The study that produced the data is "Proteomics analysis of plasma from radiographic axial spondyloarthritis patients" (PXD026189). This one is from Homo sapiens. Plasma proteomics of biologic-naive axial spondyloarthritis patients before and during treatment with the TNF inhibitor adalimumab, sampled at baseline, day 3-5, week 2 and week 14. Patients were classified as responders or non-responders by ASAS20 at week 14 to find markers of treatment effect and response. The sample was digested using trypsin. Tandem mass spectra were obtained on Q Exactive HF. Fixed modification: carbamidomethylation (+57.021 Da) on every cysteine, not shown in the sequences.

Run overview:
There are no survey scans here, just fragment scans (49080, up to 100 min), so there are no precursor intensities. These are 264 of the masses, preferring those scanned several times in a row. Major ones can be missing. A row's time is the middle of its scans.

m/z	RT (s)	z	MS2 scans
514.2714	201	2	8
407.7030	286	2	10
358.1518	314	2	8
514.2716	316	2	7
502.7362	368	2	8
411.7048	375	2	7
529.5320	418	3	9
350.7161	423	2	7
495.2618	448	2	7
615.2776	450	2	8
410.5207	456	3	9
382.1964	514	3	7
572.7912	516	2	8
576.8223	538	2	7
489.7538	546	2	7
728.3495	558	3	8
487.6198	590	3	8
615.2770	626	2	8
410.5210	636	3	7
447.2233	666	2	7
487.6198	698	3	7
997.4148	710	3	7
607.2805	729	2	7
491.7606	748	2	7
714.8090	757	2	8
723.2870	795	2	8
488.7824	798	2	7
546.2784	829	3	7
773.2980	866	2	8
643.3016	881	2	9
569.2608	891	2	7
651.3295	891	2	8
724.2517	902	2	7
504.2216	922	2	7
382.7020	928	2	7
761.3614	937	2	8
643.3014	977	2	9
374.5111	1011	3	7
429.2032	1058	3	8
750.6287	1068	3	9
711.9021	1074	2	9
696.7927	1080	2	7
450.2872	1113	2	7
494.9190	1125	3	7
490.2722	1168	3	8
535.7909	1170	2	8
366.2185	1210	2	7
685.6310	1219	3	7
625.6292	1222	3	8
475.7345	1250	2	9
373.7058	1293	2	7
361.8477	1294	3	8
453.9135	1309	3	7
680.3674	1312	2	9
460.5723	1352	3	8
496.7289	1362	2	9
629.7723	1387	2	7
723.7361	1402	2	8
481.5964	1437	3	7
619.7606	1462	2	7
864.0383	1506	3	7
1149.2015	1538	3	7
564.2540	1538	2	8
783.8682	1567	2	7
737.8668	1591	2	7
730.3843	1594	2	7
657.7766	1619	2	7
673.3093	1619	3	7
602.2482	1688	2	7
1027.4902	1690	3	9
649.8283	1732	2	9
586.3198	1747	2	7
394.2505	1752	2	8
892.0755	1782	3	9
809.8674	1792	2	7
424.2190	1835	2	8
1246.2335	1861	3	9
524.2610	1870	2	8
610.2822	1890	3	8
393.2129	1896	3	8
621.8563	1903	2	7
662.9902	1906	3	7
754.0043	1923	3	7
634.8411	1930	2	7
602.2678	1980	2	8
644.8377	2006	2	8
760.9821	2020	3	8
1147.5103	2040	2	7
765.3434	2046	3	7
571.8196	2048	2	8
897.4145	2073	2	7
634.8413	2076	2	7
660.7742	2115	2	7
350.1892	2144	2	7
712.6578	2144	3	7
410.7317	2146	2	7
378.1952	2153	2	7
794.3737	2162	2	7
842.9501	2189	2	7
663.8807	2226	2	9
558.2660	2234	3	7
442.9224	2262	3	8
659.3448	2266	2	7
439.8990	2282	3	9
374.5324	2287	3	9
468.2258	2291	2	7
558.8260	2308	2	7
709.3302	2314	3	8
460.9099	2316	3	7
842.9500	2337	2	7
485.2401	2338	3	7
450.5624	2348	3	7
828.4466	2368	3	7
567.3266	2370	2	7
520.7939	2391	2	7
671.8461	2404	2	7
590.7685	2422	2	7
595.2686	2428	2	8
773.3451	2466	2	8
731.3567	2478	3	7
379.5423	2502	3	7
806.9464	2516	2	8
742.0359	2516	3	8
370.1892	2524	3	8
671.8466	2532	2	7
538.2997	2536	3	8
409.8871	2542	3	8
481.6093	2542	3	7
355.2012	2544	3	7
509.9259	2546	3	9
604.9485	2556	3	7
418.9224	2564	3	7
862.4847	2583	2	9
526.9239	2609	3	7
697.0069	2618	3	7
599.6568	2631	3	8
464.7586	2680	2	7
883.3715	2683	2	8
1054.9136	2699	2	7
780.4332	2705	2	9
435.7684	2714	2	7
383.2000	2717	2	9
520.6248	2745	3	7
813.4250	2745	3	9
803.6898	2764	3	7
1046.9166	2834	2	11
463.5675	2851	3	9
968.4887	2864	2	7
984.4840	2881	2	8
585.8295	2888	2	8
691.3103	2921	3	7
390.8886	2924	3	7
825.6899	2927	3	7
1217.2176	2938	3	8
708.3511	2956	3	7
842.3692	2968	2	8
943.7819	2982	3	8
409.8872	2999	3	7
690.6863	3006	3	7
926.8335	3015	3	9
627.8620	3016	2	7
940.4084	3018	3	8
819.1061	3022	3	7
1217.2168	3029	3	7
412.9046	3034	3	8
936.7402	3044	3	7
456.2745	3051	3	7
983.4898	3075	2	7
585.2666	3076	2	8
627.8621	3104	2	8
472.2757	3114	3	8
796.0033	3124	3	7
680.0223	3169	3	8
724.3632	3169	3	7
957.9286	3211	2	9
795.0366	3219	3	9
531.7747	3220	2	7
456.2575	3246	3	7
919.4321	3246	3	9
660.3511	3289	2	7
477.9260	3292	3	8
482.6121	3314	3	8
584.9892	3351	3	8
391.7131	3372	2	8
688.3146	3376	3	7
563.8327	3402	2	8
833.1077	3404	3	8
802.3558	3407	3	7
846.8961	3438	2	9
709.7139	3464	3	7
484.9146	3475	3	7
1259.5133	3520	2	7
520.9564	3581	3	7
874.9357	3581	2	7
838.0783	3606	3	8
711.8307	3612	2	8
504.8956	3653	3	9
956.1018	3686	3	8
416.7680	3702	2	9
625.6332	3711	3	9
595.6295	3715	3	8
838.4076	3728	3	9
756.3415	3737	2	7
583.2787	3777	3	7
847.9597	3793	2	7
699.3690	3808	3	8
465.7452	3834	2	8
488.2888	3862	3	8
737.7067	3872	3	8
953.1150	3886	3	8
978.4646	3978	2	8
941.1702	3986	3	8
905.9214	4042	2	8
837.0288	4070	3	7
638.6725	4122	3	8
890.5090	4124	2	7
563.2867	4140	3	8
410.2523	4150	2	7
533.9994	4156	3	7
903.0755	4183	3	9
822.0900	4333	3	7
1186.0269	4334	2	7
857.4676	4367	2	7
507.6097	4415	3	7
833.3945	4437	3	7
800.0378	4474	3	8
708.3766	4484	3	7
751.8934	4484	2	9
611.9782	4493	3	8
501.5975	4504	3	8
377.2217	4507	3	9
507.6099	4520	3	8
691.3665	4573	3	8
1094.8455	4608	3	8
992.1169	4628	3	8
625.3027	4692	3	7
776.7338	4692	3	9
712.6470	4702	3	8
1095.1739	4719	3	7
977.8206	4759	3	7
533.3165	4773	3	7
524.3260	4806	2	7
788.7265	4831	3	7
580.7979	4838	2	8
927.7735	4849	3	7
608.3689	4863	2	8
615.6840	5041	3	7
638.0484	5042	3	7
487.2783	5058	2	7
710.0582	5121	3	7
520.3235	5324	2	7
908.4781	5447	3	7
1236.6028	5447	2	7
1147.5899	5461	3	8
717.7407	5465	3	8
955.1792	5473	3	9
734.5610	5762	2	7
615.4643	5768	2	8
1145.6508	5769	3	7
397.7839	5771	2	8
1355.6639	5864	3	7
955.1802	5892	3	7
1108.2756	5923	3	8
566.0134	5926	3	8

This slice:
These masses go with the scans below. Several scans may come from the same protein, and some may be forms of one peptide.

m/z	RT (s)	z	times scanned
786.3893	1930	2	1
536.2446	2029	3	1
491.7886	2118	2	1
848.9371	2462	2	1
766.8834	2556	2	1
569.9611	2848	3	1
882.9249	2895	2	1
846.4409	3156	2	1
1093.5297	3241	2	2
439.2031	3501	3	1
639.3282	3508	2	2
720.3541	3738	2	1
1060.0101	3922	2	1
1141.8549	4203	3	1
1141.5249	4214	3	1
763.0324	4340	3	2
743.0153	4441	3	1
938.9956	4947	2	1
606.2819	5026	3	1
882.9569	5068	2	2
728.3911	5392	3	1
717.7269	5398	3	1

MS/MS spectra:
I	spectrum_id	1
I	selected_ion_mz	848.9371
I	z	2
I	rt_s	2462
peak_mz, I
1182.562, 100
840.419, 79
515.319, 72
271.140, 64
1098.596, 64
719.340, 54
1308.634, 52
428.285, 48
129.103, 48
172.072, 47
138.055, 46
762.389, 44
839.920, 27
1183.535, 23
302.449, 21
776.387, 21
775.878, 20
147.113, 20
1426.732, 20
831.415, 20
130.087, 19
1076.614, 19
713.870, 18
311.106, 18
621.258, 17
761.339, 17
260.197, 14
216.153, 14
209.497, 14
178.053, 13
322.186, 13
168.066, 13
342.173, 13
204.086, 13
Peptide matches:
1. NGVAQEPVHLDSPAIK plus a sodium ion in place of a proton (+21.982 Da), site not determined (prob. 90%)
From: Alpha-1B-glycoprotein (A1BG, P04217)
Fragment ions: 147.113 is y(1), 260.197 is y(2), 428.285 is y(4), 515.319 is y(5), 1076.614 is y(10), 1426.732 is y(13), 713.870 is y(13)++, 172.072 is b(2), 271.140 is b(3), 342.173 is b(4), 621.258 is b(6), 1182.562 is b(11), 719.340 is b(14)++, 775.878 is b(15)++, 129.103 is y(1)-H2O, 130.087 is y(1)-NH3, 840.419 is parent-NH3++, 776.387 is b(15)++ isotope

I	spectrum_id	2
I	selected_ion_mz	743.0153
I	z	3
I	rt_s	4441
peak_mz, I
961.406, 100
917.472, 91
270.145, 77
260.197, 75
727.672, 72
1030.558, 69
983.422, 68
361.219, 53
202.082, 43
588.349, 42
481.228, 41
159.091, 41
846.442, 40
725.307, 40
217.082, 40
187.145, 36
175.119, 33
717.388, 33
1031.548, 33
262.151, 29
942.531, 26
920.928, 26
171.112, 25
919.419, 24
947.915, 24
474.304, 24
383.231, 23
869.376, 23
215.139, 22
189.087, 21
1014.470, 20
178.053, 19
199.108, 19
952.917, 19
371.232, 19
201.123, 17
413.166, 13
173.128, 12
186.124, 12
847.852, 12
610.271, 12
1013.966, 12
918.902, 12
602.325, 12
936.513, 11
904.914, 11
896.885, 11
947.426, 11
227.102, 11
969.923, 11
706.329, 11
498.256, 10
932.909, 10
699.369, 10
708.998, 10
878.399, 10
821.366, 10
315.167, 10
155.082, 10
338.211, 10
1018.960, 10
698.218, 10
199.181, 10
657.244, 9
Peptide matches:
1. NIGNAGM(ox)VAGMENNDRFSRR with an M+2 precursor (prob. 25%)
2. NIGNAGMVAGM(ox)ENNDRFSRR with an M+2 precursor (prob. 20%)
From: Inositol 1,4,5-triphosphate receptor associated 2 (IRAG2, Q12912), if the peptide is right
Fragment ions (first sequence): 175.119 is y(1), 361.219 is y(5)++, 878.399 is y(15)++, 947.915 is b(18)++, 904.914 is y(16)-H2O++

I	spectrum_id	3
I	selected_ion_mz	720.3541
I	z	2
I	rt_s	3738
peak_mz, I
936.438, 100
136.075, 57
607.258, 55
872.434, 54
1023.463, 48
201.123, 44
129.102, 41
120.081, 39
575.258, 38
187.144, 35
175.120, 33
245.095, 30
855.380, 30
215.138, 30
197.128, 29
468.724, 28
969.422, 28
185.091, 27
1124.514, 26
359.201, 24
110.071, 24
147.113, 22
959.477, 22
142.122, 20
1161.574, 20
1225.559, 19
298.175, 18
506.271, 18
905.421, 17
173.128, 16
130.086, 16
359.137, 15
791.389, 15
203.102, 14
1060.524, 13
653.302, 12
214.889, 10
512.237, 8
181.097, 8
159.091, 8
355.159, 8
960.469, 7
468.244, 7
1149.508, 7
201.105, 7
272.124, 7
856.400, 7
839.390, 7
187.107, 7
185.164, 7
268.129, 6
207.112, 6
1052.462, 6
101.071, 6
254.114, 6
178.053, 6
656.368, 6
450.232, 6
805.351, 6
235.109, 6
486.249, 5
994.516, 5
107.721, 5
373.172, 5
Peptide matches:
1. ITTTSPWM(ox)FPSR (prob. 99%)
From: Phosphatidylcholine-sterol acyltransferase (LCAT, P04180)
Fragment ions: 175.120 is y(1), 359.201 is y(3), 506.271 is y(4), 653.302 is y(5), 839.390 is y(6), 936.438 is y(7), 468.724 is y(7)++, 1023.463 is y(8), 512.237 is y(8)++, 1124.514 is y(9), 1225.559 is y(10), 215.138 is b(2), 872.434 is y(7)-CH4SO, 197.128 is b(2)-H2O, 298.175 is b(3)-H2O, 486.249 is b(5)-H2O, 187.144 is a(2), 120.081 is imm. F, 159.091 is imm. W

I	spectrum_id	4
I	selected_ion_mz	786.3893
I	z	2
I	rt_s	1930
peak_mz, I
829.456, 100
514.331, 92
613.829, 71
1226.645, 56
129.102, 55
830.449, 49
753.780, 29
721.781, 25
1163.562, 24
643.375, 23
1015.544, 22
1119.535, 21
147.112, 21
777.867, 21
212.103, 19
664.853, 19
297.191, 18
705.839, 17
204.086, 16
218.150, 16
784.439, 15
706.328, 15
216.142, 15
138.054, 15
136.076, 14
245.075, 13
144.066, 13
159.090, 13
Peptide matches:
1. EDTPNSVWEPAKAK (prob. 99%)
From: Complement C1s subcomponent (C1S, P09871)
Fragment ions: 147.112 is y(1), 218.150 is y(2), 514.331 is y(5), 643.375 is y(6), 829.456 is y(7), 1015.544 is y(9), 1226.645 is y(11), 613.829 is y(11)++, 245.075 is b(2), 129.102 is y(1)-H2O, 777.867 is parent-NH3++, 212.103 is internal-PN, 297.191 is internal-PAK, 159.090 is imm. W

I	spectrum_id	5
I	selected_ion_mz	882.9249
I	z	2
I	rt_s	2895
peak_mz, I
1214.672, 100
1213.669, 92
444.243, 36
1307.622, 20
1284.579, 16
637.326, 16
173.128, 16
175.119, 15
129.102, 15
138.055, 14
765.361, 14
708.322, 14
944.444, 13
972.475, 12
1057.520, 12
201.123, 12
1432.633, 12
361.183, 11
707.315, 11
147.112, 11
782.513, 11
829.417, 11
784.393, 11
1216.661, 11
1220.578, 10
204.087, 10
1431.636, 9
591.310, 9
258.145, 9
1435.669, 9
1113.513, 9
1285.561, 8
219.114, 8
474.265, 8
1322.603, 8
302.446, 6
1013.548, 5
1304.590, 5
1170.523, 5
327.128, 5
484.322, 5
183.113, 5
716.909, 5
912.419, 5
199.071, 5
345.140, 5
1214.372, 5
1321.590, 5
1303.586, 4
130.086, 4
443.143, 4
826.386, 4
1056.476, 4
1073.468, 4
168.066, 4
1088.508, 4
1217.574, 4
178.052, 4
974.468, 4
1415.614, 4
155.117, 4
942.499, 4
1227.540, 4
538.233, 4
Peptide matches:
1. LSEGASYLDHTFPAEK (prob. 99%)
From: Coagulation factor V (F5, P12259)
Fragment ions: 147.112 is y(1), 444.243 is y(4), 591.310 is y(5), 829.417 is y(7), 944.444 is y(8), 1057.520 is y(9), 1220.578 is y(10), 1307.622 is y(11), 1435.669 is y(13), 826.386 is y(15)++, 201.123 is b(2), 708.322 is b(7), 1321.590 is b(12), 129.102 is y(1)-H2O, 130.086 is y(1)-NH3, 258.145 is y(2)-H2O, 183.113 is b(2)-H2O, 1303.586 is b(12)-H2O, 173.128 is a(2), 345.140 is internal-SEGA, 1304.590 is b(12)-H2O isotope

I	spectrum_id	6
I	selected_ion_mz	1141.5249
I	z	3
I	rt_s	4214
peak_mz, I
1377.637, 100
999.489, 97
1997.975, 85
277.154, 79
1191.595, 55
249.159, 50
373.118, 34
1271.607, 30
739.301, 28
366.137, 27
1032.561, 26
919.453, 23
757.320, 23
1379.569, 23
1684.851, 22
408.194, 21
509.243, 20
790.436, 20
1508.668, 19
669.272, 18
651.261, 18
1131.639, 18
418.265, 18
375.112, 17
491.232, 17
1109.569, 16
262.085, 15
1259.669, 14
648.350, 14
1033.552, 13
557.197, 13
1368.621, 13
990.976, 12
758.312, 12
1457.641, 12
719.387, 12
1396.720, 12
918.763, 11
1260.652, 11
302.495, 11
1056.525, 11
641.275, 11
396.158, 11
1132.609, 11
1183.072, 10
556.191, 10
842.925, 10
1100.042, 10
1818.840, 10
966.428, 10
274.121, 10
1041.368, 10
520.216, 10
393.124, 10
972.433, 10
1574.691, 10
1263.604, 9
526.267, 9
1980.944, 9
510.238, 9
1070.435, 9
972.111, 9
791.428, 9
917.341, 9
Peptide matches:
1. IYMTCPDCPSSIPTDSSNHQVLEAATESLAK (prob. 99%)
From: Fetuin-B (FETUB, Q9UGM5)
Fragment ions: 418.265 is y(4), 648.350 is y(6), 719.387 is y(7), 790.436 is y(8), 1032.561 is y(10), 1131.639 is y(11), 1259.669 is y(12), 1396.720 is y(13), 1684.851 is y(16), 842.925 is y(16)++, 1997.975 is y(19), 999.489 is y(19)++, 1191.595 is y(23)++, 1271.607 is y(24)++, 1377.637 is y(26)++, 1457.641 is y(27)++, 277.154 is b(2), 408.194 is b(3), 509.243 is b(4), 669.272 is b(5), 1041.368 is b(8), 1980.944 is y(19)-NH3, 990.976 is y(19)-NH3++, 1183.072 is y(23)-NH3++, 1368.621 is y(26)-H2O++, 491.232 is b(4)-H2O, 651.261 is b(5)-H2O, 1379.569 is b(25)-NH3++, 249.159 is a(2), 641.275 is a(5), 262.085 is internal-TC, 373.118 is internal-CPD, 375.112 is internal-MTC-H2O, 393.124 is internal-MTC, 396.158 is internal-YMT, 556.191 is internal-YMTC, 557.197 is internal-PDCPS

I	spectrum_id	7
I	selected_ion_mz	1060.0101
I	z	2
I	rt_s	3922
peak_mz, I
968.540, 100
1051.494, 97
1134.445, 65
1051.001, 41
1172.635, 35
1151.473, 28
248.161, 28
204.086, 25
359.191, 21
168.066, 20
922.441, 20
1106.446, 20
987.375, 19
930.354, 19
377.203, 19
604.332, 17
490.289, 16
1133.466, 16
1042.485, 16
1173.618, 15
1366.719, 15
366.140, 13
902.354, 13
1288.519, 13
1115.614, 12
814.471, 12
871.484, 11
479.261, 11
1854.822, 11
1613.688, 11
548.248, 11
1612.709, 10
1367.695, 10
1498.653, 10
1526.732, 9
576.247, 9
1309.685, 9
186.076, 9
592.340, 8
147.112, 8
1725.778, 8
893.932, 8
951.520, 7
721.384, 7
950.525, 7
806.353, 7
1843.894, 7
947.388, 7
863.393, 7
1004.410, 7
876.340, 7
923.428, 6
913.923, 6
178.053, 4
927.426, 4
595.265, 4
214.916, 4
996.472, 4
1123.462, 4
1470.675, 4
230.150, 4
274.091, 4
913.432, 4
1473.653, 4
Peptide matches:
1. QFGPYCGHGFPGPLNIETK (prob. 99%)
From: Complement C1s subcomponent (C1S, P09871)
Fragment ions: 147.112 is y(1), 248.161 is y(2), 377.203 is y(3), 490.289 is y(4), 604.332 is y(5), 814.471 is y(7), 871.484 is y(8), 968.540 is y(9), 1115.614 is y(10), 1172.635 is y(11), 1309.685 is y(12), 1366.719 is y(13), 1526.732 is y(14), 893.932 is y(16)++, 1843.894 is y(17), 922.441 is y(17)++, 947.388 is b(8), 1004.410 is b(9), 1151.473 is b(10), 576.247 is b(10)++, 230.150 is y(2)-H2O, 359.191 is y(3)-H2O, 950.525 is y(9)-H2O, 951.520 is y(9)-NH3, 913.432 is y(17)-H2O++, 913.923 is y(17)-NH3++, 930.354 is b(8)-NH3, 987.375 is b(9)-NH3, 1133.466 is b(10)-H2O, 1134.445 is b(10)-NH3, 1288.519 is b(12)-NH3, 1498.653 is b(14)-NH3, 1612.709 is b(15)-NH3, 806.353 is b(15)-H2O++, 1725.778 is b(16)-NH3, 863.393 is b(16)-NH3++, 1854.822 is b(17)-NH3, 927.426 is b(17)-H2O++, 1051.001 is parent-H2O++, 1051.494 is parent-NH3++, 479.261 is internal-PGPLN

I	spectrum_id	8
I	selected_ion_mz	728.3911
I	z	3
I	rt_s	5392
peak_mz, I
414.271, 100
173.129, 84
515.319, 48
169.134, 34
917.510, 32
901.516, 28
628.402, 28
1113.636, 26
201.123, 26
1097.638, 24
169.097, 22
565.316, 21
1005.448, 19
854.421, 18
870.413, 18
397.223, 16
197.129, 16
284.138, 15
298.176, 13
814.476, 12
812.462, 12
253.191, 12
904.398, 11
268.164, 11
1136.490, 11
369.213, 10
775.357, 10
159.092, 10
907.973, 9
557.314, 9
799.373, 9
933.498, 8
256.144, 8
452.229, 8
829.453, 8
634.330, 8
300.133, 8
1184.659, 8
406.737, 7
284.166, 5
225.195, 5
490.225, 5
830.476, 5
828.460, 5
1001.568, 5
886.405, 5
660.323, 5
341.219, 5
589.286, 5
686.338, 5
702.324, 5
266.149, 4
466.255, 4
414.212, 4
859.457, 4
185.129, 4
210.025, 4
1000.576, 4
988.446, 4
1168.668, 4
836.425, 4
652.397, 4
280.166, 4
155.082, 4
Peptide matches:
1. SLPAPWLSM(ox)APVSW(ox)ITPGLK (prob. 30%)
2. SLPAPW(ox)LSM(ox)APVSWITPGLK (prob. 25%)
3. SLPAPWLSM(ox)AP(ox)VSWITPGLK (prob. 15%)
From: Alpha-1B-glycoprotein (A1BG, P04217), if the peptide is right
Fragment ions (first sequence): 414.271 is y(4), 515.319 is y(5), 628.402 is y(6), 830.476 is y(7), 917.510 is y(8), 1113.636 is y(10), 557.314 is y(10)++, 1184.659 is y(11), 859.457 is y(15)++, 907.973 is y(16)++, 201.123 is b(2), 298.176 is b(3), 369.213 is b(4), 812.462 is y(7)-H2O, 406.737 is y(7)-H2O++, 280.166 is b(3)-H2O, 634.330 is b(6)-H2O, 173.129 is a(2), 341.219 is a(4), 155.082 is internal-PG, 169.097 is internal-PA, 169.134 is internal-PV-CO, 197.129 is internal-PV, 256.144 is internal-PW-CO, 266.149 is internal-PAP, 268.164 is internal-APV, 284.138 is internal-PW, 397.223 is internal-PWL, 452.229 is internal-PAPW, 565.316 is internal-PAPWL, 702.324 is internal-PWLSM(ox)A, 159.092 is imm. W

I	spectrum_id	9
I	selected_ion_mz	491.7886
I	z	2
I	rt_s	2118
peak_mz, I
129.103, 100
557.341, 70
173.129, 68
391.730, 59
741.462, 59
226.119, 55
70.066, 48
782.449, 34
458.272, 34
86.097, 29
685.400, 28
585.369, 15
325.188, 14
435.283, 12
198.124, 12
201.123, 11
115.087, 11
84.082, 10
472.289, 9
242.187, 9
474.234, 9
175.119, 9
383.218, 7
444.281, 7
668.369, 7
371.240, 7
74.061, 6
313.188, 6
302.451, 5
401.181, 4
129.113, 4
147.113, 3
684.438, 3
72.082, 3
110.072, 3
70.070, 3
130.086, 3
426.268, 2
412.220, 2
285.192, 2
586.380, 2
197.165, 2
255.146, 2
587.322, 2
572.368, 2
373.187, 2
Peptide matches:
1. SIPQVSPVR (prob. 99%)
From: Carboxypeptidase N catalytic chain (CPN1, P15169)
Fragment ions: 175.119 is y(1), 371.240 is y(3), 458.272 is y(4), 557.341 is y(5), 685.400 is y(6), 782.449 is y(7), 391.730 is y(7)++, 201.123 is b(2), 668.369 is y(6)-NH3, 383.218 is y(7)-NH3++, 173.129 is a(2), 198.124 is internal-PQ-CO, 226.119 is internal-PQ, 325.188 is internal-PQV, 412.220 is internal-PQVS, 70.066 is imm. P, 72.082 is imm. V, 86.097 is imm. L/I, 129.113 is imm. R

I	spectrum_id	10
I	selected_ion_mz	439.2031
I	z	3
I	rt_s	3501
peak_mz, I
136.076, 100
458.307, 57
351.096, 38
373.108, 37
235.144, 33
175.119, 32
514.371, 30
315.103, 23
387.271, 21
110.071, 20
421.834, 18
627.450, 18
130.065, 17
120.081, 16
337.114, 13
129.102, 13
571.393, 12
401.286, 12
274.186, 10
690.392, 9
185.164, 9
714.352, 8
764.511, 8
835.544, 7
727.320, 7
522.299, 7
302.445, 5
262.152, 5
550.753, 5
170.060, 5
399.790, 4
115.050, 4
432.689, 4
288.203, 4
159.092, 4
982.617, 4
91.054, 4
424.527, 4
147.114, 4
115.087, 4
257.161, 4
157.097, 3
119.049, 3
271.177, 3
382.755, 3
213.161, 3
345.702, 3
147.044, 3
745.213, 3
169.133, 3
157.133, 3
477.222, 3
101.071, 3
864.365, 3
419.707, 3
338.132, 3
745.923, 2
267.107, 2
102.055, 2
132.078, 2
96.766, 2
Peptide matches:
1. TNFDNDIALVR with a calcium ion in place of two protons (+37.947 Da) (unlocalised) (prob. 90%)
From: Complement C1s subcomponent (C1S, P09871)
Fragment ions: 175.119 is y(1), 274.186 is y(2), 387.271 is y(3), 458.307 is y(4), 571.393 is y(5), 419.707 is y(7)++, 477.222 is y(8)++, 550.753 is y(9)++, 745.213 is b(6), 257.161 is y(2)-NH3, 120.081 is imm. F

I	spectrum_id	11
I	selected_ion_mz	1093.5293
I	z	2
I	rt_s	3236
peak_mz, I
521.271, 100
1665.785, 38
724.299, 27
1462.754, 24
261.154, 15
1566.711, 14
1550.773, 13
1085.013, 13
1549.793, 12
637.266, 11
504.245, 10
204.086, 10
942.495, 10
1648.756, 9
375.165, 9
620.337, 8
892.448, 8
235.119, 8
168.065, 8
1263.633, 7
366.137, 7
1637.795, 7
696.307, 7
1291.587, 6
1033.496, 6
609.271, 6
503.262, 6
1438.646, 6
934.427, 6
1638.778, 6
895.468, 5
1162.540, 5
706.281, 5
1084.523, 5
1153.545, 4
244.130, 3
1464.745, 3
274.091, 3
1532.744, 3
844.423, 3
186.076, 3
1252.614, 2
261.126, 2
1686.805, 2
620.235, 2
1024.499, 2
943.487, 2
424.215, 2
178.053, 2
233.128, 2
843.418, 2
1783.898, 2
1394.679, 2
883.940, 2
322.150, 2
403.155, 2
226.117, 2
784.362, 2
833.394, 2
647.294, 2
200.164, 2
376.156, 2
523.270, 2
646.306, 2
Peptide matches:
1. SSNNPHSPIVEEFQVPYNK (prob. 99%)
From: Complement C1s subcomponent (C1S, P09871)
Fragment ions: 261.154 is y(2), 424.215 is y(3), 521.271 is y(4), 620.337 is y(5), 895.468 is y(7), 1024.499 is y(8), 1153.545 is y(9), 1252.614 is y(10), 1462.754 is y(12), 1549.793 is y(13), 1783.898 is y(15), 892.448 is y(15)++, 403.155 is b(4), 637.266 is b(6), 724.299 is b(7), 934.427 is b(9), 1033.496 is b(10), 1162.540 is b(11), 1291.587 is b(12), 646.306 is b(12)++, 1438.646 is b(13), 1566.711 is b(14), 1665.785 is b(15), 833.394 is b(15)++, 244.130 is y(2)-NH3, 503.262 is y(4)-H2O, 504.245 is y(4)-NH3, 1532.744 is y(13)-NH3, 883.940 is y(15)-NH3++, 620.235 is b(6)-NH3, 706.281 is b(7)-H2O, 1648.756 is b(15)-NH3, 609.271 is a(6), 696.307 is a(7), 1084.523 is parent-H2O++, 1085.013 is parent-NH3++, 235.119 is internal-PH, 322.150 is internal-PHS, 375.165 is internal-PYN

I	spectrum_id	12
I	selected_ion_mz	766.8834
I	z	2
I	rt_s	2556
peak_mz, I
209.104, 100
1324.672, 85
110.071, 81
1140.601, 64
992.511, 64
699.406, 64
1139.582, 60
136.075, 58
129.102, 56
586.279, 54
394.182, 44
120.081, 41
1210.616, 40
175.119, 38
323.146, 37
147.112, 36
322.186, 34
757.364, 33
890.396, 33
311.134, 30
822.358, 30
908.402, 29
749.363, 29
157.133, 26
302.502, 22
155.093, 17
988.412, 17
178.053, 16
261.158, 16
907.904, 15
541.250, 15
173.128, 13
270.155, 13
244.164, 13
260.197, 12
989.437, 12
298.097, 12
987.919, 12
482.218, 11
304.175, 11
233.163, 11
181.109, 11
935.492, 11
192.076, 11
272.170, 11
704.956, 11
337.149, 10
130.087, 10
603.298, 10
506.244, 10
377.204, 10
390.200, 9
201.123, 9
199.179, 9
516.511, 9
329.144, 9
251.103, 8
Peptide matches:
1. AHNAFGGEGVYAIAR (prob. 90%)
From: Proprotein convertase subtilisin/kexin type 9 (PCSK9, Q8NBP7)
Fragment ions: 175.119 is y(1), 935.492 is y(9), 992.511 is y(10), 1139.582 is y(11), 1210.616 is y(12), 1324.672 is y(13), 209.104 is b(2), 323.146 is b(3), 394.182 is b(4), 541.250 is b(5), 181.109 is a(2), 110.071 is imm. H, 120.081 is imm. F, 136.075 is imm. Y

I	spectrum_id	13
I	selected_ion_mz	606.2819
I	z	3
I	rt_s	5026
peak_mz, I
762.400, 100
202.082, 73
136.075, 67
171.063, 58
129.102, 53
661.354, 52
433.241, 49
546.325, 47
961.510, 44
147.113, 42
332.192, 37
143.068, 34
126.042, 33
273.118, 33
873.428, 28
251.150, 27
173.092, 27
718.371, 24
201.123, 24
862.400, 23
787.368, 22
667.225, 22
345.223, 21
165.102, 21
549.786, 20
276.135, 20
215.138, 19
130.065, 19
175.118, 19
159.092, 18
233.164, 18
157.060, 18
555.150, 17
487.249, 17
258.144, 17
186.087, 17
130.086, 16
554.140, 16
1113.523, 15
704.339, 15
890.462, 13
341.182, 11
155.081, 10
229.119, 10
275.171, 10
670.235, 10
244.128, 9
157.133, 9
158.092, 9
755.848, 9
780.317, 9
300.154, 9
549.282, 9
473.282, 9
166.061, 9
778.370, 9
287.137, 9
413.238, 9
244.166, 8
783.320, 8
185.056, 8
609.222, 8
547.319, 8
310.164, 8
Peptide matches:
1. SNALDIIFQTDLTGQK plus an iron(III) ion in place of three protons (+52.911 Da), site not determined (prob. 90%)
From: Complement C1s subcomponent (C1S, P09871)
Fragment ions: 147.113 is y(1), 275.171 is y(2), 332.192 is y(3), 433.241 is y(4), 546.325 is y(5), 661.354 is y(6), 762.400 is y(7), 890.462 is y(8), 202.082 is b(2), 273.118 is b(3), 554.140 is b(5), 667.225 is b(6), 780.317 is b(7), 129.102 is y(1)-H2O, 130.086 is y(1)-NH3, 258.144 is y(2)-NH3, 873.428 is y(8)-NH3, 185.056 is b(2)-NH3, 287.137 is internal-TGQ

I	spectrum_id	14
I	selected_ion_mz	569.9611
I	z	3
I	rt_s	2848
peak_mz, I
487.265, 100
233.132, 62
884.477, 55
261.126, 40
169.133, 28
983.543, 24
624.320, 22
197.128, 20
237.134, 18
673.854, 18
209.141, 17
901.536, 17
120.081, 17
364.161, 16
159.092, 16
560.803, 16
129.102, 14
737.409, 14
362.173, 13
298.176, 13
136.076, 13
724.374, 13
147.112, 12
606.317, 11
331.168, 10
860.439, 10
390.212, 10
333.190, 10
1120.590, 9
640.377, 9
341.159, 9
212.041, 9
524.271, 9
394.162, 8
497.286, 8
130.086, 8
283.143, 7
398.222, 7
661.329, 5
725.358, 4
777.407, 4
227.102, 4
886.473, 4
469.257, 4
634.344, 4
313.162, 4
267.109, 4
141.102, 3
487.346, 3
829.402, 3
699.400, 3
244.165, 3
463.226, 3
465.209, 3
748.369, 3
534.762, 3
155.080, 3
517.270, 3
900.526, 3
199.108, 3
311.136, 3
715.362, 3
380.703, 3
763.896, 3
Peptide matches:
1. M(ox)LTPEHVFIHPGWK (prob. 99%)
From: Complement C1s subcomponent (C1S, P09871)
Fragment ions: 147.112 is y(1), 333.190 is y(2), 390.212 is y(3), 487.265 is y(4), 624.320 is y(5), 737.409 is y(6), 884.477 is y(7), 983.543 is y(8), 1120.590 is y(9), 560.803 is y(9)++, 673.854 is y(11)++, 724.374 is y(12)++, 261.126 is b(2), 362.173 is b(3), 129.102 is y(1)-H2O, 130.086 is y(1)-NH3, 469.257 is y(4)-H2O, 715.362 is y(12)-H2O++, 197.128 is b(2)-CH4SO, 298.176 is b(3)-CH4SO, 524.271 is b(5)-CH4SO, 661.329 is b(6)-CH4SO, 233.132 is a(2), 155.080 is internal-PG, 199.108 is internal-TP, 209.141 is internal-HV-CO, 227.102 is internal-PE, 237.134 is internal-HV, 267.109 is internal-EH, 341.159 is internal-PGW, 364.161 is internal-PEH, 463.226 is internal-PEHV, 465.209 is internal-TPEH, 497.286 is internal-HVFI, 120.081 is imm. F, 159.092 is imm. W

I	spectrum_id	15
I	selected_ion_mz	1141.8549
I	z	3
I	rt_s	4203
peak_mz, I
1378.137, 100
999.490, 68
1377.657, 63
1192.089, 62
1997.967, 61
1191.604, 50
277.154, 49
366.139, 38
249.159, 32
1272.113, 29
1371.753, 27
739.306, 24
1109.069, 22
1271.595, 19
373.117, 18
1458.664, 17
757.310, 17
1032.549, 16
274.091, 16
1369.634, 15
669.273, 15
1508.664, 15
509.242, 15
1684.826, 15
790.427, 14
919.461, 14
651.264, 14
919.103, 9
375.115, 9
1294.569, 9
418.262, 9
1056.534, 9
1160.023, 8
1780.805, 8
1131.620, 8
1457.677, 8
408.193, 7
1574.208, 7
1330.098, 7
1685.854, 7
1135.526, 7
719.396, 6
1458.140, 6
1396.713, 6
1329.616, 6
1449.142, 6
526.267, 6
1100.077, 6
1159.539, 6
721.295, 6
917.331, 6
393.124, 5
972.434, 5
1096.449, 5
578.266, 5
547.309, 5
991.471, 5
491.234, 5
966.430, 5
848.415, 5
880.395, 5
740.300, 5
Peptide matches: no reliable match

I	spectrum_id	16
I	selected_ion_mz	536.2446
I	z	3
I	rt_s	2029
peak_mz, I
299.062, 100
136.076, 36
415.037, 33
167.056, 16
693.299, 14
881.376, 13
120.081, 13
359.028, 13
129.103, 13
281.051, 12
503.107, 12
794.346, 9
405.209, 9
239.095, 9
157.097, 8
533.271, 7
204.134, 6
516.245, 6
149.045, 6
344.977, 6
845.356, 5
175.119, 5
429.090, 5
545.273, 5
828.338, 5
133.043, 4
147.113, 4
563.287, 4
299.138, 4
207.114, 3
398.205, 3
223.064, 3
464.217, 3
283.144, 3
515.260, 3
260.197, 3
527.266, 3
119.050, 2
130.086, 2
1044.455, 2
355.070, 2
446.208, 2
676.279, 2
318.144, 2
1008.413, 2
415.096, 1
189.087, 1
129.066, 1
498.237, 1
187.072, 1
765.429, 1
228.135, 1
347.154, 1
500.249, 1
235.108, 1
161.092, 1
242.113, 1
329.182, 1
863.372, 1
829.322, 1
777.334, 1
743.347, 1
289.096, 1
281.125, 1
Peptide matches:
1. VGATSFYSTCQSNGK (prob. 99%)
From: Complement C1s subcomponent (C1S, P09871)
Fragment ions: 147.113 is y(1), 204.134 is y(2), 405.209 is y(4), 533.271 is y(5), 693.299 is y(6), 347.154 is y(6)++, 794.346 is y(7), 881.376 is y(8), 1044.455 is y(9), 157.097 is b(2), 228.135 is b(3), 329.182 is b(4), 563.287 is b(6), 130.086 is y(1)-NH3, 515.260 is y(5)-H2O, 516.245 is y(5)-NH3, 676.279 is y(6)-NH3, 863.372 is y(8)-H2O, 398.205 is b(5)-H2O, 545.273 is b(6)-H2O, 129.103 is a(2), 120.081 is imm. F, 133.043 is imm. C(cam), 136.076 is imm. Y

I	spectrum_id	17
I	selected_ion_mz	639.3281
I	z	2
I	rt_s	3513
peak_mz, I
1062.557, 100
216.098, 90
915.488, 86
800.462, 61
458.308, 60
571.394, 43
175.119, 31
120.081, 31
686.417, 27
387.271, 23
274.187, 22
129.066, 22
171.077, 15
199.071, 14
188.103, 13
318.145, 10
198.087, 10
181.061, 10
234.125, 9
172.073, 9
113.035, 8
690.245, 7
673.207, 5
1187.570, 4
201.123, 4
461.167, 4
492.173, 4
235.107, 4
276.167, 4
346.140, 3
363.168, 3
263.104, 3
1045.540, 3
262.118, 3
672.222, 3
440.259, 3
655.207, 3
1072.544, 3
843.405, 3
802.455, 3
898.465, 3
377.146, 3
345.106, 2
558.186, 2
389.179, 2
Compared with scan 10, this peptide measures about 37.95 Da lighter. Recurring here: that scan's y(1), y(2), y(3), y(4) and y(5).
Peptide matches:
1. TNFDNDIALVR (prob. 99%)
From: Complement C1s subcomponent (C1S, P09871)
Fragment ions: 175.119 is y(1), 274.187 is y(2), 387.271 is y(3), 458.308 is y(4), 571.394 is y(5), 686.417 is y(6), 800.462 is y(7), 915.488 is y(8), 1062.557 is y(9), 216.098 is b(2), 363.168 is b(3), 898.465 is y(8)-NH3, 1045.540 is y(9)-NH3, 198.087 is b(2)-H2O, 199.071 is b(2)-NH3, 346.140 is b(3)-NH3, 461.167 is b(4)-NH3, 188.103 is a(2), 234.125 is internal-NF-CO, 235.107 is internal-FD-CO, 262.118 is internal-NF, 263.104 is internal-FD, 345.106 is internal-DND, 377.146 is internal-NFD, 492.173 is internal-FDND, 120.081 is imm. F

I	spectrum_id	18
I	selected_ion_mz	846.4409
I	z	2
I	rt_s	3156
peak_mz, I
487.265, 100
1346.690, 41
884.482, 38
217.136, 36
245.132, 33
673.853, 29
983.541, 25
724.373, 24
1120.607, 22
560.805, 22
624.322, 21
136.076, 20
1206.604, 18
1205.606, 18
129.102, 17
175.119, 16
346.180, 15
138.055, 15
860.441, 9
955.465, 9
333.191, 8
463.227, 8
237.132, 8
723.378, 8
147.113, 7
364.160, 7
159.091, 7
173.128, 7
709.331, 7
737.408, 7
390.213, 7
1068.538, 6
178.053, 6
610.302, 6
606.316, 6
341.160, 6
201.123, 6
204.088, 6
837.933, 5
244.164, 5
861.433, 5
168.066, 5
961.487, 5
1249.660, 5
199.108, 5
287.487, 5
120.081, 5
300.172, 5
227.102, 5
Relative to scan 14, the neutral mass is about 15.99 Da lighter. Shared peaks include scan 14's y(5), y(6), y(7), y(8), y(9), y(9)++, y(11)++ and y(12)++. Shifted by that mass: scan 14's b(2) to 245.132, b(3) to 346.180.
Peptide matches:
1. MLTPEHVFIHPGWK (prob. 99%)
From: Complement C1s subcomponent (C1S, P09871)
Fragment ions: 147.113 is y(1), 333.191 is y(2), 390.213 is y(3), 487.265 is y(4), 624.322 is y(5), 737.408 is y(6), 884.482 is y(7), 983.541 is y(8), 1120.607 is y(9), 560.805 is y(9)++, 1249.660 is y(10), 1346.690 is y(11), 673.853 is y(11)++, 724.373 is y(12)++, 245.132 is b(2), 346.180 is b(3), 709.331 is b(6), 955.465 is b(8), 1068.538 is b(9), 1205.606 is b(10), 129.102 is y(1)-H2O, 217.136 is a(2), 837.933 is parent-NH3++, 199.108 is internal-TP, 227.102 is internal-PE, 237.132 is internal-HV, 341.160 is internal-PGW, 364.160 is internal-PEH, 463.227 is internal-PEHV, 723.378 is internal-PEHVFI, 120.081 is imm. F, 159.091 is imm. W, 1206.604 is b(10) isotope

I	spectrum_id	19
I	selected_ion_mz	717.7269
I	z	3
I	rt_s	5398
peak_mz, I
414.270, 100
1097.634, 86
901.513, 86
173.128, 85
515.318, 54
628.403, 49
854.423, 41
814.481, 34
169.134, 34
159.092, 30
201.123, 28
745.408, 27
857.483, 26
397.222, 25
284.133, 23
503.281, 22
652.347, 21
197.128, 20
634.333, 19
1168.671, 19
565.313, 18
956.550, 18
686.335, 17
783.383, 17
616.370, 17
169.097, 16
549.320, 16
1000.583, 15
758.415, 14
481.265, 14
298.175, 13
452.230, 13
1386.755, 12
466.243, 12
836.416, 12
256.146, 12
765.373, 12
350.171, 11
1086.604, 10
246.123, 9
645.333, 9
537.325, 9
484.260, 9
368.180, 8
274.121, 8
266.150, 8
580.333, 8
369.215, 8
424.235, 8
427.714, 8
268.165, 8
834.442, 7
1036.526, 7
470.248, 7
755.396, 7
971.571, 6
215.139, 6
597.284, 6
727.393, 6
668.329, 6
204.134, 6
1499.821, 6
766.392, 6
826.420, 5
Peptide matches:
1. SLPAPWLSMAPVSWITPGLK (prob. 99%)
From: Alpha-1B-glycoprotein (A1BG, P04217)
Fragment ions: 414.270 is y(4), 515.318 is y(5), 628.403 is y(6), 814.481 is y(7), 901.513 is y(8), 1000.583 is y(9), 1097.634 is y(10), 549.320 is y(10)++, 1168.671 is y(11), 1386.755 is y(13), 1499.821 is y(14), 201.123 is b(2), 298.175 is b(3), 369.215 is b(4), 652.347 is b(6), 634.333 is b(6)-H2O, 834.442 is b(8)-H2O, 1036.526 is b(10)-H2O, 173.128 is a(2), 169.097 is internal-PA, 169.134 is internal-PV-CO, 197.128 is internal-PV, 215.139 is internal-IT, 266.150 is internal-PAP, 268.165 is internal-APV, 397.222 is internal-PWL, 452.230 is internal-PAPW, 565.313 is internal-PAPWL, 686.335 is internal-PWLSMA, 159.092 is imm. W
Apparently also in the isolation window: TTLTAFGFASADLIEIGLEGK, 3+, precursor 718.72. Ions: 204.134 is y(2), 503.281 is y(5), 616.370 is y(6), 745.408 is y(7), 971.571 is y(9), 1086.604 is y(10)

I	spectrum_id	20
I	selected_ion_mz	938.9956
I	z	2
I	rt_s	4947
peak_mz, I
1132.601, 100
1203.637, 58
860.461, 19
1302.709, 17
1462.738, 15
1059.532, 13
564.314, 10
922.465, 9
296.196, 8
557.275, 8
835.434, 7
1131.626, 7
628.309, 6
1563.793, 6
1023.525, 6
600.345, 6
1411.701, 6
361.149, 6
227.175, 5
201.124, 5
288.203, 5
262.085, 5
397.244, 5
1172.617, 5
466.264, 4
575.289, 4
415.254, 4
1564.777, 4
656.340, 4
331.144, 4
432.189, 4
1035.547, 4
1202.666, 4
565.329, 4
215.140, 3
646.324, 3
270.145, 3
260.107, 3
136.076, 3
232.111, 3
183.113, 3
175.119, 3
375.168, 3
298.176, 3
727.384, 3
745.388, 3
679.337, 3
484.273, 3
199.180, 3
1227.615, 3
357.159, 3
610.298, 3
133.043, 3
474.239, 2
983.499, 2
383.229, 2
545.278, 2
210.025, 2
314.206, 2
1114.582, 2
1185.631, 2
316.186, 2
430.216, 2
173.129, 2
Peptide matches:
1. VTLTCVAPLSGVDFQ(deam)LR (prob. 98%)
From: Alpha-1B-glycoprotein (A1BG, P04217)
Fragment ions: 175.119 is y(1), 288.203 is y(2), 564.314 is y(4), 679.337 is y(5), 835.434 is y(7), 922.465 is y(8), 1035.547 is y(9), 1132.601 is y(10), 1203.637 is y(11), 1302.709 is y(12), 1462.738 is y(13), 1563.793 is y(14), 201.124 is b(2), 314.206 is b(3), 415.254 is b(4), 575.289 is b(5), 745.388 is b(7), 1114.582 is y(10)-H2O, 1185.631 is y(11)-H2O, 183.113 is b(2)-H2O, 296.196 is b(3)-H2O, 397.244 is b(4)-H2O, 557.275 is b(5)-H2O, 656.340 is b(6)-H2O, 727.384 is b(7)-H2O, 173.129 is a(2), 215.140 is internal-TL, 232.111 is internal-CV-CO, 260.107 is internal-CV, 262.085 is internal-TC, 298.176 is internal-PLS, 316.186 is internal-TLT, 331.144 is internal-CVA, 357.159 is internal-LTC-H2O, 375.168 is internal-LTC, 432.189 is internal-TCVA, 474.239 is internal-LTCV, 133.043 is imm. C(cam)

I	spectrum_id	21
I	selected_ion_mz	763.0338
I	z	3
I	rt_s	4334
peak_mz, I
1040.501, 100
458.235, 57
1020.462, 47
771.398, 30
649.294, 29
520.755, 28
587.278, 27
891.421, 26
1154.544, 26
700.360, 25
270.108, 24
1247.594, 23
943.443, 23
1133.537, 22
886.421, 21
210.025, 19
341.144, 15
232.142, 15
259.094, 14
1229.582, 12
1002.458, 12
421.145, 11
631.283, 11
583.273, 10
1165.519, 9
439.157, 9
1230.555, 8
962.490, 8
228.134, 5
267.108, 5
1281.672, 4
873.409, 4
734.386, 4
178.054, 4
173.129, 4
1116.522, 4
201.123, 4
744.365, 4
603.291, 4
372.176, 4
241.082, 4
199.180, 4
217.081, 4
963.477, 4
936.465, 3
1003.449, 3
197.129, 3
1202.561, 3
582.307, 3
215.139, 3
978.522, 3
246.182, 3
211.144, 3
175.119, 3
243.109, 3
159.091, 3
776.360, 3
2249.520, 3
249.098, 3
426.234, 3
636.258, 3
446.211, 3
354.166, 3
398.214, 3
Peptide matches:
1. EHGDPLIEELNPGDALEPEGR (prob. 99%)
From: Cartilage acidic protein 1 (CRTAC1, Q9NQ79)
Fragment ions: 175.119 is y(1), 232.142 is y(2), 458.235 is y(4), 587.278 is y(5), 700.360 is y(6), 771.398 is y(7), 886.421 is y(8), 943.443 is y(9), 1040.501 is y(10), 520.755 is y(10)++, 1154.544 is y(11), 267.108 is b(2), 439.157 is b(4), 649.294 is b(6), 891.421 is b(8), 446.211 is b(8)++, 1020.462 is b(9), 1133.537 is b(10), 1247.594 is b(11), 249.098 is b(2)-H2O, 421.145 is b(4)-H2O, 631.283 is b(6)-H2O, 744.365 is b(7)-H2O, 873.409 is b(8)-H2O, 1002.458 is b(9)-H2O, 1229.582 is b(11)-H2O, 1230.555 is b(11)-NH3, 211.144 is internal-PL, 228.134 is internal-LN, 241.082 is internal-EE-H2O, 259.094 is internal-EE, 270.108 is internal-GDP, 341.144 is internal-PGDA, 354.166 is internal-IEE-H2O, 372.176 is internal-IEE, 583.273 is internal-PGDALE

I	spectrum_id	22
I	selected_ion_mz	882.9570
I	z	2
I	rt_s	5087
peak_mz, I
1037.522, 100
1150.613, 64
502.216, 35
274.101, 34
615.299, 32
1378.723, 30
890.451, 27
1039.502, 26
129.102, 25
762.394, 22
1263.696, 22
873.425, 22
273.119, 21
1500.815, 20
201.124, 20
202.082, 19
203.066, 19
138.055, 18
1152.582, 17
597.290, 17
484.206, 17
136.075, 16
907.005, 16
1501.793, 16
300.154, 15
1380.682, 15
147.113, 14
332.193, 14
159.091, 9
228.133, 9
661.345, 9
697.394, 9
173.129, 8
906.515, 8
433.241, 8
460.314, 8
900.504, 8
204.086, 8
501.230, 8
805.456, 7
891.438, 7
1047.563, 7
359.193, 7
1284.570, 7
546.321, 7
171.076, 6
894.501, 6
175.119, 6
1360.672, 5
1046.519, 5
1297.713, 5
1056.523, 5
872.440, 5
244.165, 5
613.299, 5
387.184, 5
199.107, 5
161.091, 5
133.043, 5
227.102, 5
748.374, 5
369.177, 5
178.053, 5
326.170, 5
Compared with scan 13, this peptide measures about 51.92 Da lighter. Shared peaks include scan 13's y(1), y(3), y(4), y(5), y(6), y(7) and y(8). Shifted by that mass: scan 13's b(5) to 502.216, b(6) to 615.299.
Peptide matches:
1. SN(deam)ALDIIFQTDLTGQK (prob. 95%)
From: Complement C1s subcomponent (C1S, P09871)
Fragment ions: 147.113 is y(1), 332.193 is y(3), 433.241 is y(4), 546.321 is y(5), 661.345 is y(6), 762.394 is y(7), 890.451 is y(8), 1037.522 is y(9), 1150.613 is y(10), 1263.696 is y(11), 1378.723 is y(12), 203.066 is b(2), 274.101 is b(3), 387.184 is b(4), 502.216 is b(5), 615.299 is b(6), 129.102 is y(1)-H2O, 872.440 is y(8)-H2O, 873.425 is y(8)-NH3, 369.177 is b(4)-H2O, 484.206 is b(5)-H2O, 597.290 is b(6)-H2O, 359.193 is a(4), 300.154 is internal-N(deam)AL

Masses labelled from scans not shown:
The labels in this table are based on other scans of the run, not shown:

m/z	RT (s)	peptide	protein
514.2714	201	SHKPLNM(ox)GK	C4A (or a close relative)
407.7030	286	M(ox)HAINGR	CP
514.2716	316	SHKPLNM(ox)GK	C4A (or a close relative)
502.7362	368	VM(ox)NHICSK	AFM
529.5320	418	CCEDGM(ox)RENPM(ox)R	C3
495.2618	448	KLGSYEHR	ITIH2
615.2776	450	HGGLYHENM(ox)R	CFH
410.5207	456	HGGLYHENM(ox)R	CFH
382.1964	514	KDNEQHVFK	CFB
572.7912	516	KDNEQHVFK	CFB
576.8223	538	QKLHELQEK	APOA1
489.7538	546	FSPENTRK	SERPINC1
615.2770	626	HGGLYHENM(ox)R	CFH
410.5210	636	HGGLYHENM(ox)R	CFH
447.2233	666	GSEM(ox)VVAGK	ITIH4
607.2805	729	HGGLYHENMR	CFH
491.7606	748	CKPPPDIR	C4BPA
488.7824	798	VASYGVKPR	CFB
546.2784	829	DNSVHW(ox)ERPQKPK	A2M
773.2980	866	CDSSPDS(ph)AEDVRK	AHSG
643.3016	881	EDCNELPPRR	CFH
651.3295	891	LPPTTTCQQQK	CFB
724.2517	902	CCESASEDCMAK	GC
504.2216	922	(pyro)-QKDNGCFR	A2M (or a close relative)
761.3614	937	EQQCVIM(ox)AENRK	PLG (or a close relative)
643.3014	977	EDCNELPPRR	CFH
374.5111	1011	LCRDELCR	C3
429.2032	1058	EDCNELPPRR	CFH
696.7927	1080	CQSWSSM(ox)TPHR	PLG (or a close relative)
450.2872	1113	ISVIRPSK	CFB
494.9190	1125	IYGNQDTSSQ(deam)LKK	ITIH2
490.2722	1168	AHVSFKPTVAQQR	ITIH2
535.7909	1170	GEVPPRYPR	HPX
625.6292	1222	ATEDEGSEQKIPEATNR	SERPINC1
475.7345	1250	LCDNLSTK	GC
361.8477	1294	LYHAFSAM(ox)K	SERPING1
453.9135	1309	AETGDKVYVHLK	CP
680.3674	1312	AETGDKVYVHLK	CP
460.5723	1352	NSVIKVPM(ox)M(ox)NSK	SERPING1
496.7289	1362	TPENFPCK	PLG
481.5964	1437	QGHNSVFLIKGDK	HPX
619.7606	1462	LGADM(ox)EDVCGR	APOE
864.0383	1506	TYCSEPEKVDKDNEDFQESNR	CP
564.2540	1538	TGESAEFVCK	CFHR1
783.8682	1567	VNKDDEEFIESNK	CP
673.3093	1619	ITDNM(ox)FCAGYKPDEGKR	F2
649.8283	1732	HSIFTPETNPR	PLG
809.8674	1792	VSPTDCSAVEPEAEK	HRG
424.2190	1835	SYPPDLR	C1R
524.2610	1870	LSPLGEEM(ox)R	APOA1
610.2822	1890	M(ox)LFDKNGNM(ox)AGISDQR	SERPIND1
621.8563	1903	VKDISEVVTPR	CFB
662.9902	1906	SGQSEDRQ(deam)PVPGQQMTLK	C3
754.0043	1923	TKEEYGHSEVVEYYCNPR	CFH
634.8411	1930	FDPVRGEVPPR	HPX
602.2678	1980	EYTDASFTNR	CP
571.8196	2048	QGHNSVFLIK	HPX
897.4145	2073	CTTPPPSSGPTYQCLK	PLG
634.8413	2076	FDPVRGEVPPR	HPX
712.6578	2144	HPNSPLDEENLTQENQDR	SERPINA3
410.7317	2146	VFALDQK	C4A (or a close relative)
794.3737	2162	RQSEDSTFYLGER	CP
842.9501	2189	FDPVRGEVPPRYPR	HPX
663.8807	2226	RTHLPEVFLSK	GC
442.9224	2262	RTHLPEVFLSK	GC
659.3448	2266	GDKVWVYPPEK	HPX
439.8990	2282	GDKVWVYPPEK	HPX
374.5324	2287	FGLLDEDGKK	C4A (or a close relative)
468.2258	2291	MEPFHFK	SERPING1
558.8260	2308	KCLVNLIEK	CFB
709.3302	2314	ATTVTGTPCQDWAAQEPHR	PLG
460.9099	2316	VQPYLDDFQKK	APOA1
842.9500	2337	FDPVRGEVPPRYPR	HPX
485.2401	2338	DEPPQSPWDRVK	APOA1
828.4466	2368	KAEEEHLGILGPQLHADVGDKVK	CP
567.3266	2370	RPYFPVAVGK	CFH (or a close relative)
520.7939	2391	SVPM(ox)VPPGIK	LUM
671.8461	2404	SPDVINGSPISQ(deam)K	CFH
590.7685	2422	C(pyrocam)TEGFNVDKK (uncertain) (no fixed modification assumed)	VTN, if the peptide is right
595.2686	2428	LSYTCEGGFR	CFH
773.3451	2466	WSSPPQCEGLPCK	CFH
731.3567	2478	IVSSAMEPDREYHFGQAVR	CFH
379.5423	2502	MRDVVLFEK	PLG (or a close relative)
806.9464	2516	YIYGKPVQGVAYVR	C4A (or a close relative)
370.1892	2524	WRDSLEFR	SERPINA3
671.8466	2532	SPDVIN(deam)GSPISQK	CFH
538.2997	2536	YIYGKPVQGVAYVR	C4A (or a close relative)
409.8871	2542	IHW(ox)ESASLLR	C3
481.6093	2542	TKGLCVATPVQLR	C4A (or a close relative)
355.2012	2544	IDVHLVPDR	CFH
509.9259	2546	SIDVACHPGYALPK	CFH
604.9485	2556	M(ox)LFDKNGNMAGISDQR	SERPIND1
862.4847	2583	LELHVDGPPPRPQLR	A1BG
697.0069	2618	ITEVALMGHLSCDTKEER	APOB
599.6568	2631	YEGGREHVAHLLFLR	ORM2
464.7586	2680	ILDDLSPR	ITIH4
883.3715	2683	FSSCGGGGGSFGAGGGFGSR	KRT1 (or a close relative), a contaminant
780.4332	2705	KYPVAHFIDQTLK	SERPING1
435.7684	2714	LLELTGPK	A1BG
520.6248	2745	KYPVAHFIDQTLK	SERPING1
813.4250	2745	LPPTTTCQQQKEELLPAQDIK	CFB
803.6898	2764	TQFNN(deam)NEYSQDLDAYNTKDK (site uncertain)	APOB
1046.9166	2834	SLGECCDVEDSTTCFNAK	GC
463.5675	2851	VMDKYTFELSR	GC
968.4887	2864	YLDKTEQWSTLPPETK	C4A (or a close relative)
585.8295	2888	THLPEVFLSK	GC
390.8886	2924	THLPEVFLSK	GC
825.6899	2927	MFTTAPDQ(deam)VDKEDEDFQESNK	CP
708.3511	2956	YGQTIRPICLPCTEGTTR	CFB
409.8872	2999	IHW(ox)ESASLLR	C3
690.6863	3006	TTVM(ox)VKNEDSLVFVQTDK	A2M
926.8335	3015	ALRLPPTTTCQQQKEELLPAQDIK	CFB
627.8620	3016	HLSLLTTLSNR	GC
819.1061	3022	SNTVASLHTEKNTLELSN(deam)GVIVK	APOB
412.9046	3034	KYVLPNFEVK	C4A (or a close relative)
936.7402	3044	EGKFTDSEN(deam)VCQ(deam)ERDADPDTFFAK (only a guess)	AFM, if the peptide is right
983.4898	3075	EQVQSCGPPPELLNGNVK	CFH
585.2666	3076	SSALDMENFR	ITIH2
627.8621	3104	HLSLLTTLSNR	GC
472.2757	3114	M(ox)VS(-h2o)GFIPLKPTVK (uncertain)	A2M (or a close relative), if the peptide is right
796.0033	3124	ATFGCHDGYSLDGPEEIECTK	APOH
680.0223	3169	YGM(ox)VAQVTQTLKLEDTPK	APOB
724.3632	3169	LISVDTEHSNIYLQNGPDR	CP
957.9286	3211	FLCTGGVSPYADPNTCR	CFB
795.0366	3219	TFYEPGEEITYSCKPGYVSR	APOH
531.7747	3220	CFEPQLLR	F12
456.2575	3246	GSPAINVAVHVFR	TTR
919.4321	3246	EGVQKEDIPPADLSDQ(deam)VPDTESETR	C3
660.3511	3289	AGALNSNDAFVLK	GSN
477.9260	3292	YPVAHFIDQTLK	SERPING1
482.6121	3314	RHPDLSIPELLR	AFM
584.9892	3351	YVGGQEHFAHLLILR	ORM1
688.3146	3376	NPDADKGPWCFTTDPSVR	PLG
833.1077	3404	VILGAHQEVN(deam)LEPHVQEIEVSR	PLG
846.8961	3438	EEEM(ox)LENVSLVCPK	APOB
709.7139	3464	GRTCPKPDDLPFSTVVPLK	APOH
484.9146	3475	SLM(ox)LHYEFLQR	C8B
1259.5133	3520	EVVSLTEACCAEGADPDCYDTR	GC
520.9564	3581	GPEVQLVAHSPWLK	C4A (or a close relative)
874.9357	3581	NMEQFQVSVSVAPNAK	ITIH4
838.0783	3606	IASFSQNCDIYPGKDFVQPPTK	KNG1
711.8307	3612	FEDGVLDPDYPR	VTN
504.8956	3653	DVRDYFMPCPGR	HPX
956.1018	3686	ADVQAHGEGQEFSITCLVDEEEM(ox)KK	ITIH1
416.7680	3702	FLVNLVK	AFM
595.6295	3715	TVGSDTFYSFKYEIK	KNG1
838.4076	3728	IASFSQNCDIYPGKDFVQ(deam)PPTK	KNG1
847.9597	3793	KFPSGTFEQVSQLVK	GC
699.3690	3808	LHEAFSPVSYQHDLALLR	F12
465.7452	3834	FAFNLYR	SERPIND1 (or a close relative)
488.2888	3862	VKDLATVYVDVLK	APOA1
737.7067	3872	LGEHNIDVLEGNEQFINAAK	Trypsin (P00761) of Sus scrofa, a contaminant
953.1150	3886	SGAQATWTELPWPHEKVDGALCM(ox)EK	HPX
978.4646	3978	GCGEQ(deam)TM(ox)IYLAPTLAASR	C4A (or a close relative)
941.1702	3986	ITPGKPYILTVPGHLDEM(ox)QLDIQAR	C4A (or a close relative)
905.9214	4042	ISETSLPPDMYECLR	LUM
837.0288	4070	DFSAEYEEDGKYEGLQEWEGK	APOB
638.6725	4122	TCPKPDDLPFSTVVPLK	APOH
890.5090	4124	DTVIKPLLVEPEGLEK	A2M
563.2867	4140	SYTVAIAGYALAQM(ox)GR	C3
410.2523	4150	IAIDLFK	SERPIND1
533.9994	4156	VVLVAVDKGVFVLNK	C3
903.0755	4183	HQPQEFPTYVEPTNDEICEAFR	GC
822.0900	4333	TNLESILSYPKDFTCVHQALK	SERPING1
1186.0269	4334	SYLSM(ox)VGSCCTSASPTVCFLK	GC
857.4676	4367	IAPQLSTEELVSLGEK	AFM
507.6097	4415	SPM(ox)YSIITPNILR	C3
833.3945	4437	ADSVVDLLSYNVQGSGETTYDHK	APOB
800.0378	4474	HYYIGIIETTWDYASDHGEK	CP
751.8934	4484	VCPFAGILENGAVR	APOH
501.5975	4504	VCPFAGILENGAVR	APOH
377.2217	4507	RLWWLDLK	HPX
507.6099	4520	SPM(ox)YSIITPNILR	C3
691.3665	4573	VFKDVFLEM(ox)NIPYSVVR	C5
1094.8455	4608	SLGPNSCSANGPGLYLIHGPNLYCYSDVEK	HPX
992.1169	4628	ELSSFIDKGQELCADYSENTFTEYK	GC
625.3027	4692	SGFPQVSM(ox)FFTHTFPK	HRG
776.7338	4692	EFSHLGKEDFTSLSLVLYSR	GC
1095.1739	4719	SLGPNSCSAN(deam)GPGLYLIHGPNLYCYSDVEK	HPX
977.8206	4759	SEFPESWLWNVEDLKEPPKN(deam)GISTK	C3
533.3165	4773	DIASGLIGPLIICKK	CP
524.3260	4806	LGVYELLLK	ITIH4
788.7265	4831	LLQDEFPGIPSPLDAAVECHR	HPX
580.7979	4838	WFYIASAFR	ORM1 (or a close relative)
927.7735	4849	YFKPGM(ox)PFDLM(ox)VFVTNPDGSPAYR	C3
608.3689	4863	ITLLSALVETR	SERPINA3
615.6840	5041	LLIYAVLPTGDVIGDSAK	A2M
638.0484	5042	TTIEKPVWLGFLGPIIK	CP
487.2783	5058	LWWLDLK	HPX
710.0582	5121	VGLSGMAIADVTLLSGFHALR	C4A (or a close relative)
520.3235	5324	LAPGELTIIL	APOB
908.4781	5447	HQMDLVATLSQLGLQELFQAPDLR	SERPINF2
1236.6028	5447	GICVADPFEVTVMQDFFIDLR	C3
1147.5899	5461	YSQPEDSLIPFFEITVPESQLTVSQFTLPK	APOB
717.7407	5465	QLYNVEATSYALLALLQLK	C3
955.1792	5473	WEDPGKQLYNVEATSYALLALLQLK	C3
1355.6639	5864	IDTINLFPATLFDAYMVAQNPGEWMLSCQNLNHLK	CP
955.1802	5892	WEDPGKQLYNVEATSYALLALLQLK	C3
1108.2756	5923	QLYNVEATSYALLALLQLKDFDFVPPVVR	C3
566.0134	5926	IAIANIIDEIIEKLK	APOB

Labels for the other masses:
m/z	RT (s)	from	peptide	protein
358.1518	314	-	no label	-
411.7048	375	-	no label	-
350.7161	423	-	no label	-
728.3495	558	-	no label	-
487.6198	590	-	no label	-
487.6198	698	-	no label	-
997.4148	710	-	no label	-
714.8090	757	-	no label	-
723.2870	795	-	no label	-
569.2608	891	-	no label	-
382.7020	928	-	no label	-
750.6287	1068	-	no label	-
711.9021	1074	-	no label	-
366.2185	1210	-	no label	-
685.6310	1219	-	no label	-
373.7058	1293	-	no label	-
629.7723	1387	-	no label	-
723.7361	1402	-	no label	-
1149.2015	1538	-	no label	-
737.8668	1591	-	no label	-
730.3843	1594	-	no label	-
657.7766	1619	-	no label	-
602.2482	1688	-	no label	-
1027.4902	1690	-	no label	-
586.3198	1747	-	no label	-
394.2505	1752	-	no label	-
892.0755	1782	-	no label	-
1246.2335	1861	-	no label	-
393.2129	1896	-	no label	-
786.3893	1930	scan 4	EDTPNSVWEPAKAK	C1S
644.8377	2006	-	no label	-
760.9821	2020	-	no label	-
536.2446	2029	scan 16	VGATSFYSTCQSNGK	C1S
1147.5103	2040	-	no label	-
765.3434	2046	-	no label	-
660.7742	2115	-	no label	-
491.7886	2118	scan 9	SIPQVSPVR	CPN1
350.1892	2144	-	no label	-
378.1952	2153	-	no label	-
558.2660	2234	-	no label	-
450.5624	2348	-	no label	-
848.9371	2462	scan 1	NGVAQEPVHLDSPAIK with a sodium ion in place of a proton (+21.982 Da); the site is not settled	A1BG
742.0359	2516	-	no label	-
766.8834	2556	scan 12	AHNAFGGEGVYAIAR	PCSK9
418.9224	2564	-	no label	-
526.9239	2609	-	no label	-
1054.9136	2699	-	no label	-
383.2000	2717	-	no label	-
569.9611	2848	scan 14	M(ox)LTPEHVFIHPGWK	C1S
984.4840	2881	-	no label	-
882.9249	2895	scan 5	LSEGASYLDHTFPAEK	F5
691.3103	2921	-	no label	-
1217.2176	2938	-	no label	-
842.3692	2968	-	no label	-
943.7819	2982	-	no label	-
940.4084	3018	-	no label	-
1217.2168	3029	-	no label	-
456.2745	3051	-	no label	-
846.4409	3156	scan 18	MLTPEHVFIHPGWK	C1S
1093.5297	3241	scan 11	SSNNPHSPIVEEFQVPYNK	C1S
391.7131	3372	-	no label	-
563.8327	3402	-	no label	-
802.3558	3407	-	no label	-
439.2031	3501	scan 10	TNFDNDIALVR and a calcium ion in place of two protons (+37.947 Da), position not fixed by the fragments	C1S
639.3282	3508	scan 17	TNFDNDIALVR	C1S
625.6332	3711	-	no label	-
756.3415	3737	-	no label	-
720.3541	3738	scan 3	ITTTSPWM(ox)FPSR	LCAT
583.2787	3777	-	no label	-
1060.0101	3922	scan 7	QFGPYCGHGFPGPLNIETK	C1S
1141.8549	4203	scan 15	no label	-
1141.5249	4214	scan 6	IYMTCPDCPSSIPTDSSNHQVLEAATESLAK	FETUB
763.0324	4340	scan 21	EHGDPLIEELNPGDALEPEGR	CRTAC1
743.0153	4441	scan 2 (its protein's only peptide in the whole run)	NIGNAGM(ox)VAGMENNDRFSRR with an M+2 precursor (only a guess)	IRAG2, if the peptide is right (rests on one peptide)
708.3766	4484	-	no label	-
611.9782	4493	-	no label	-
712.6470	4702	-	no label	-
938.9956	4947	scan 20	VTLTCVAPLSGVDFQ(deam)LR	A1BG
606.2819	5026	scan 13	SNALDIIFQTDLTGQK and an iron(III) ion in place of three protons (+52.911 Da), position not fixed by the fragments	C1S
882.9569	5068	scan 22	SN(deam)ALDIIFQTDLTGQK	C1S
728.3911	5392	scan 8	SLPAPWLSM(ox)APVSW(ox)ITPGLK (only a guess)	A1BG, if the peptide is right
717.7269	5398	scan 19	SLPAPWLSMAPVSWITPGLK	A1BG
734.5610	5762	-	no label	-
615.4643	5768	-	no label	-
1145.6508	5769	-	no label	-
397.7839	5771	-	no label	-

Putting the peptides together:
- Scans 1, 19 and 20: 3 peptides of Alpha-1B-glycoprotein (A1BG, P04217). These scans cover residues 63-78, 115-134 and 228-244 of its 495 residues. Scan 8 may belong here too.
- Scans 4, 7, 10, 11, 13, 14, 16, 17, 18 and 22: 7 peptides of Complement C1s subcomponent (C1S, P09871). These scans cover residues 87-105, 246-280, 297-310, 332-346, 502-515 and 524-534 of its 688 residues.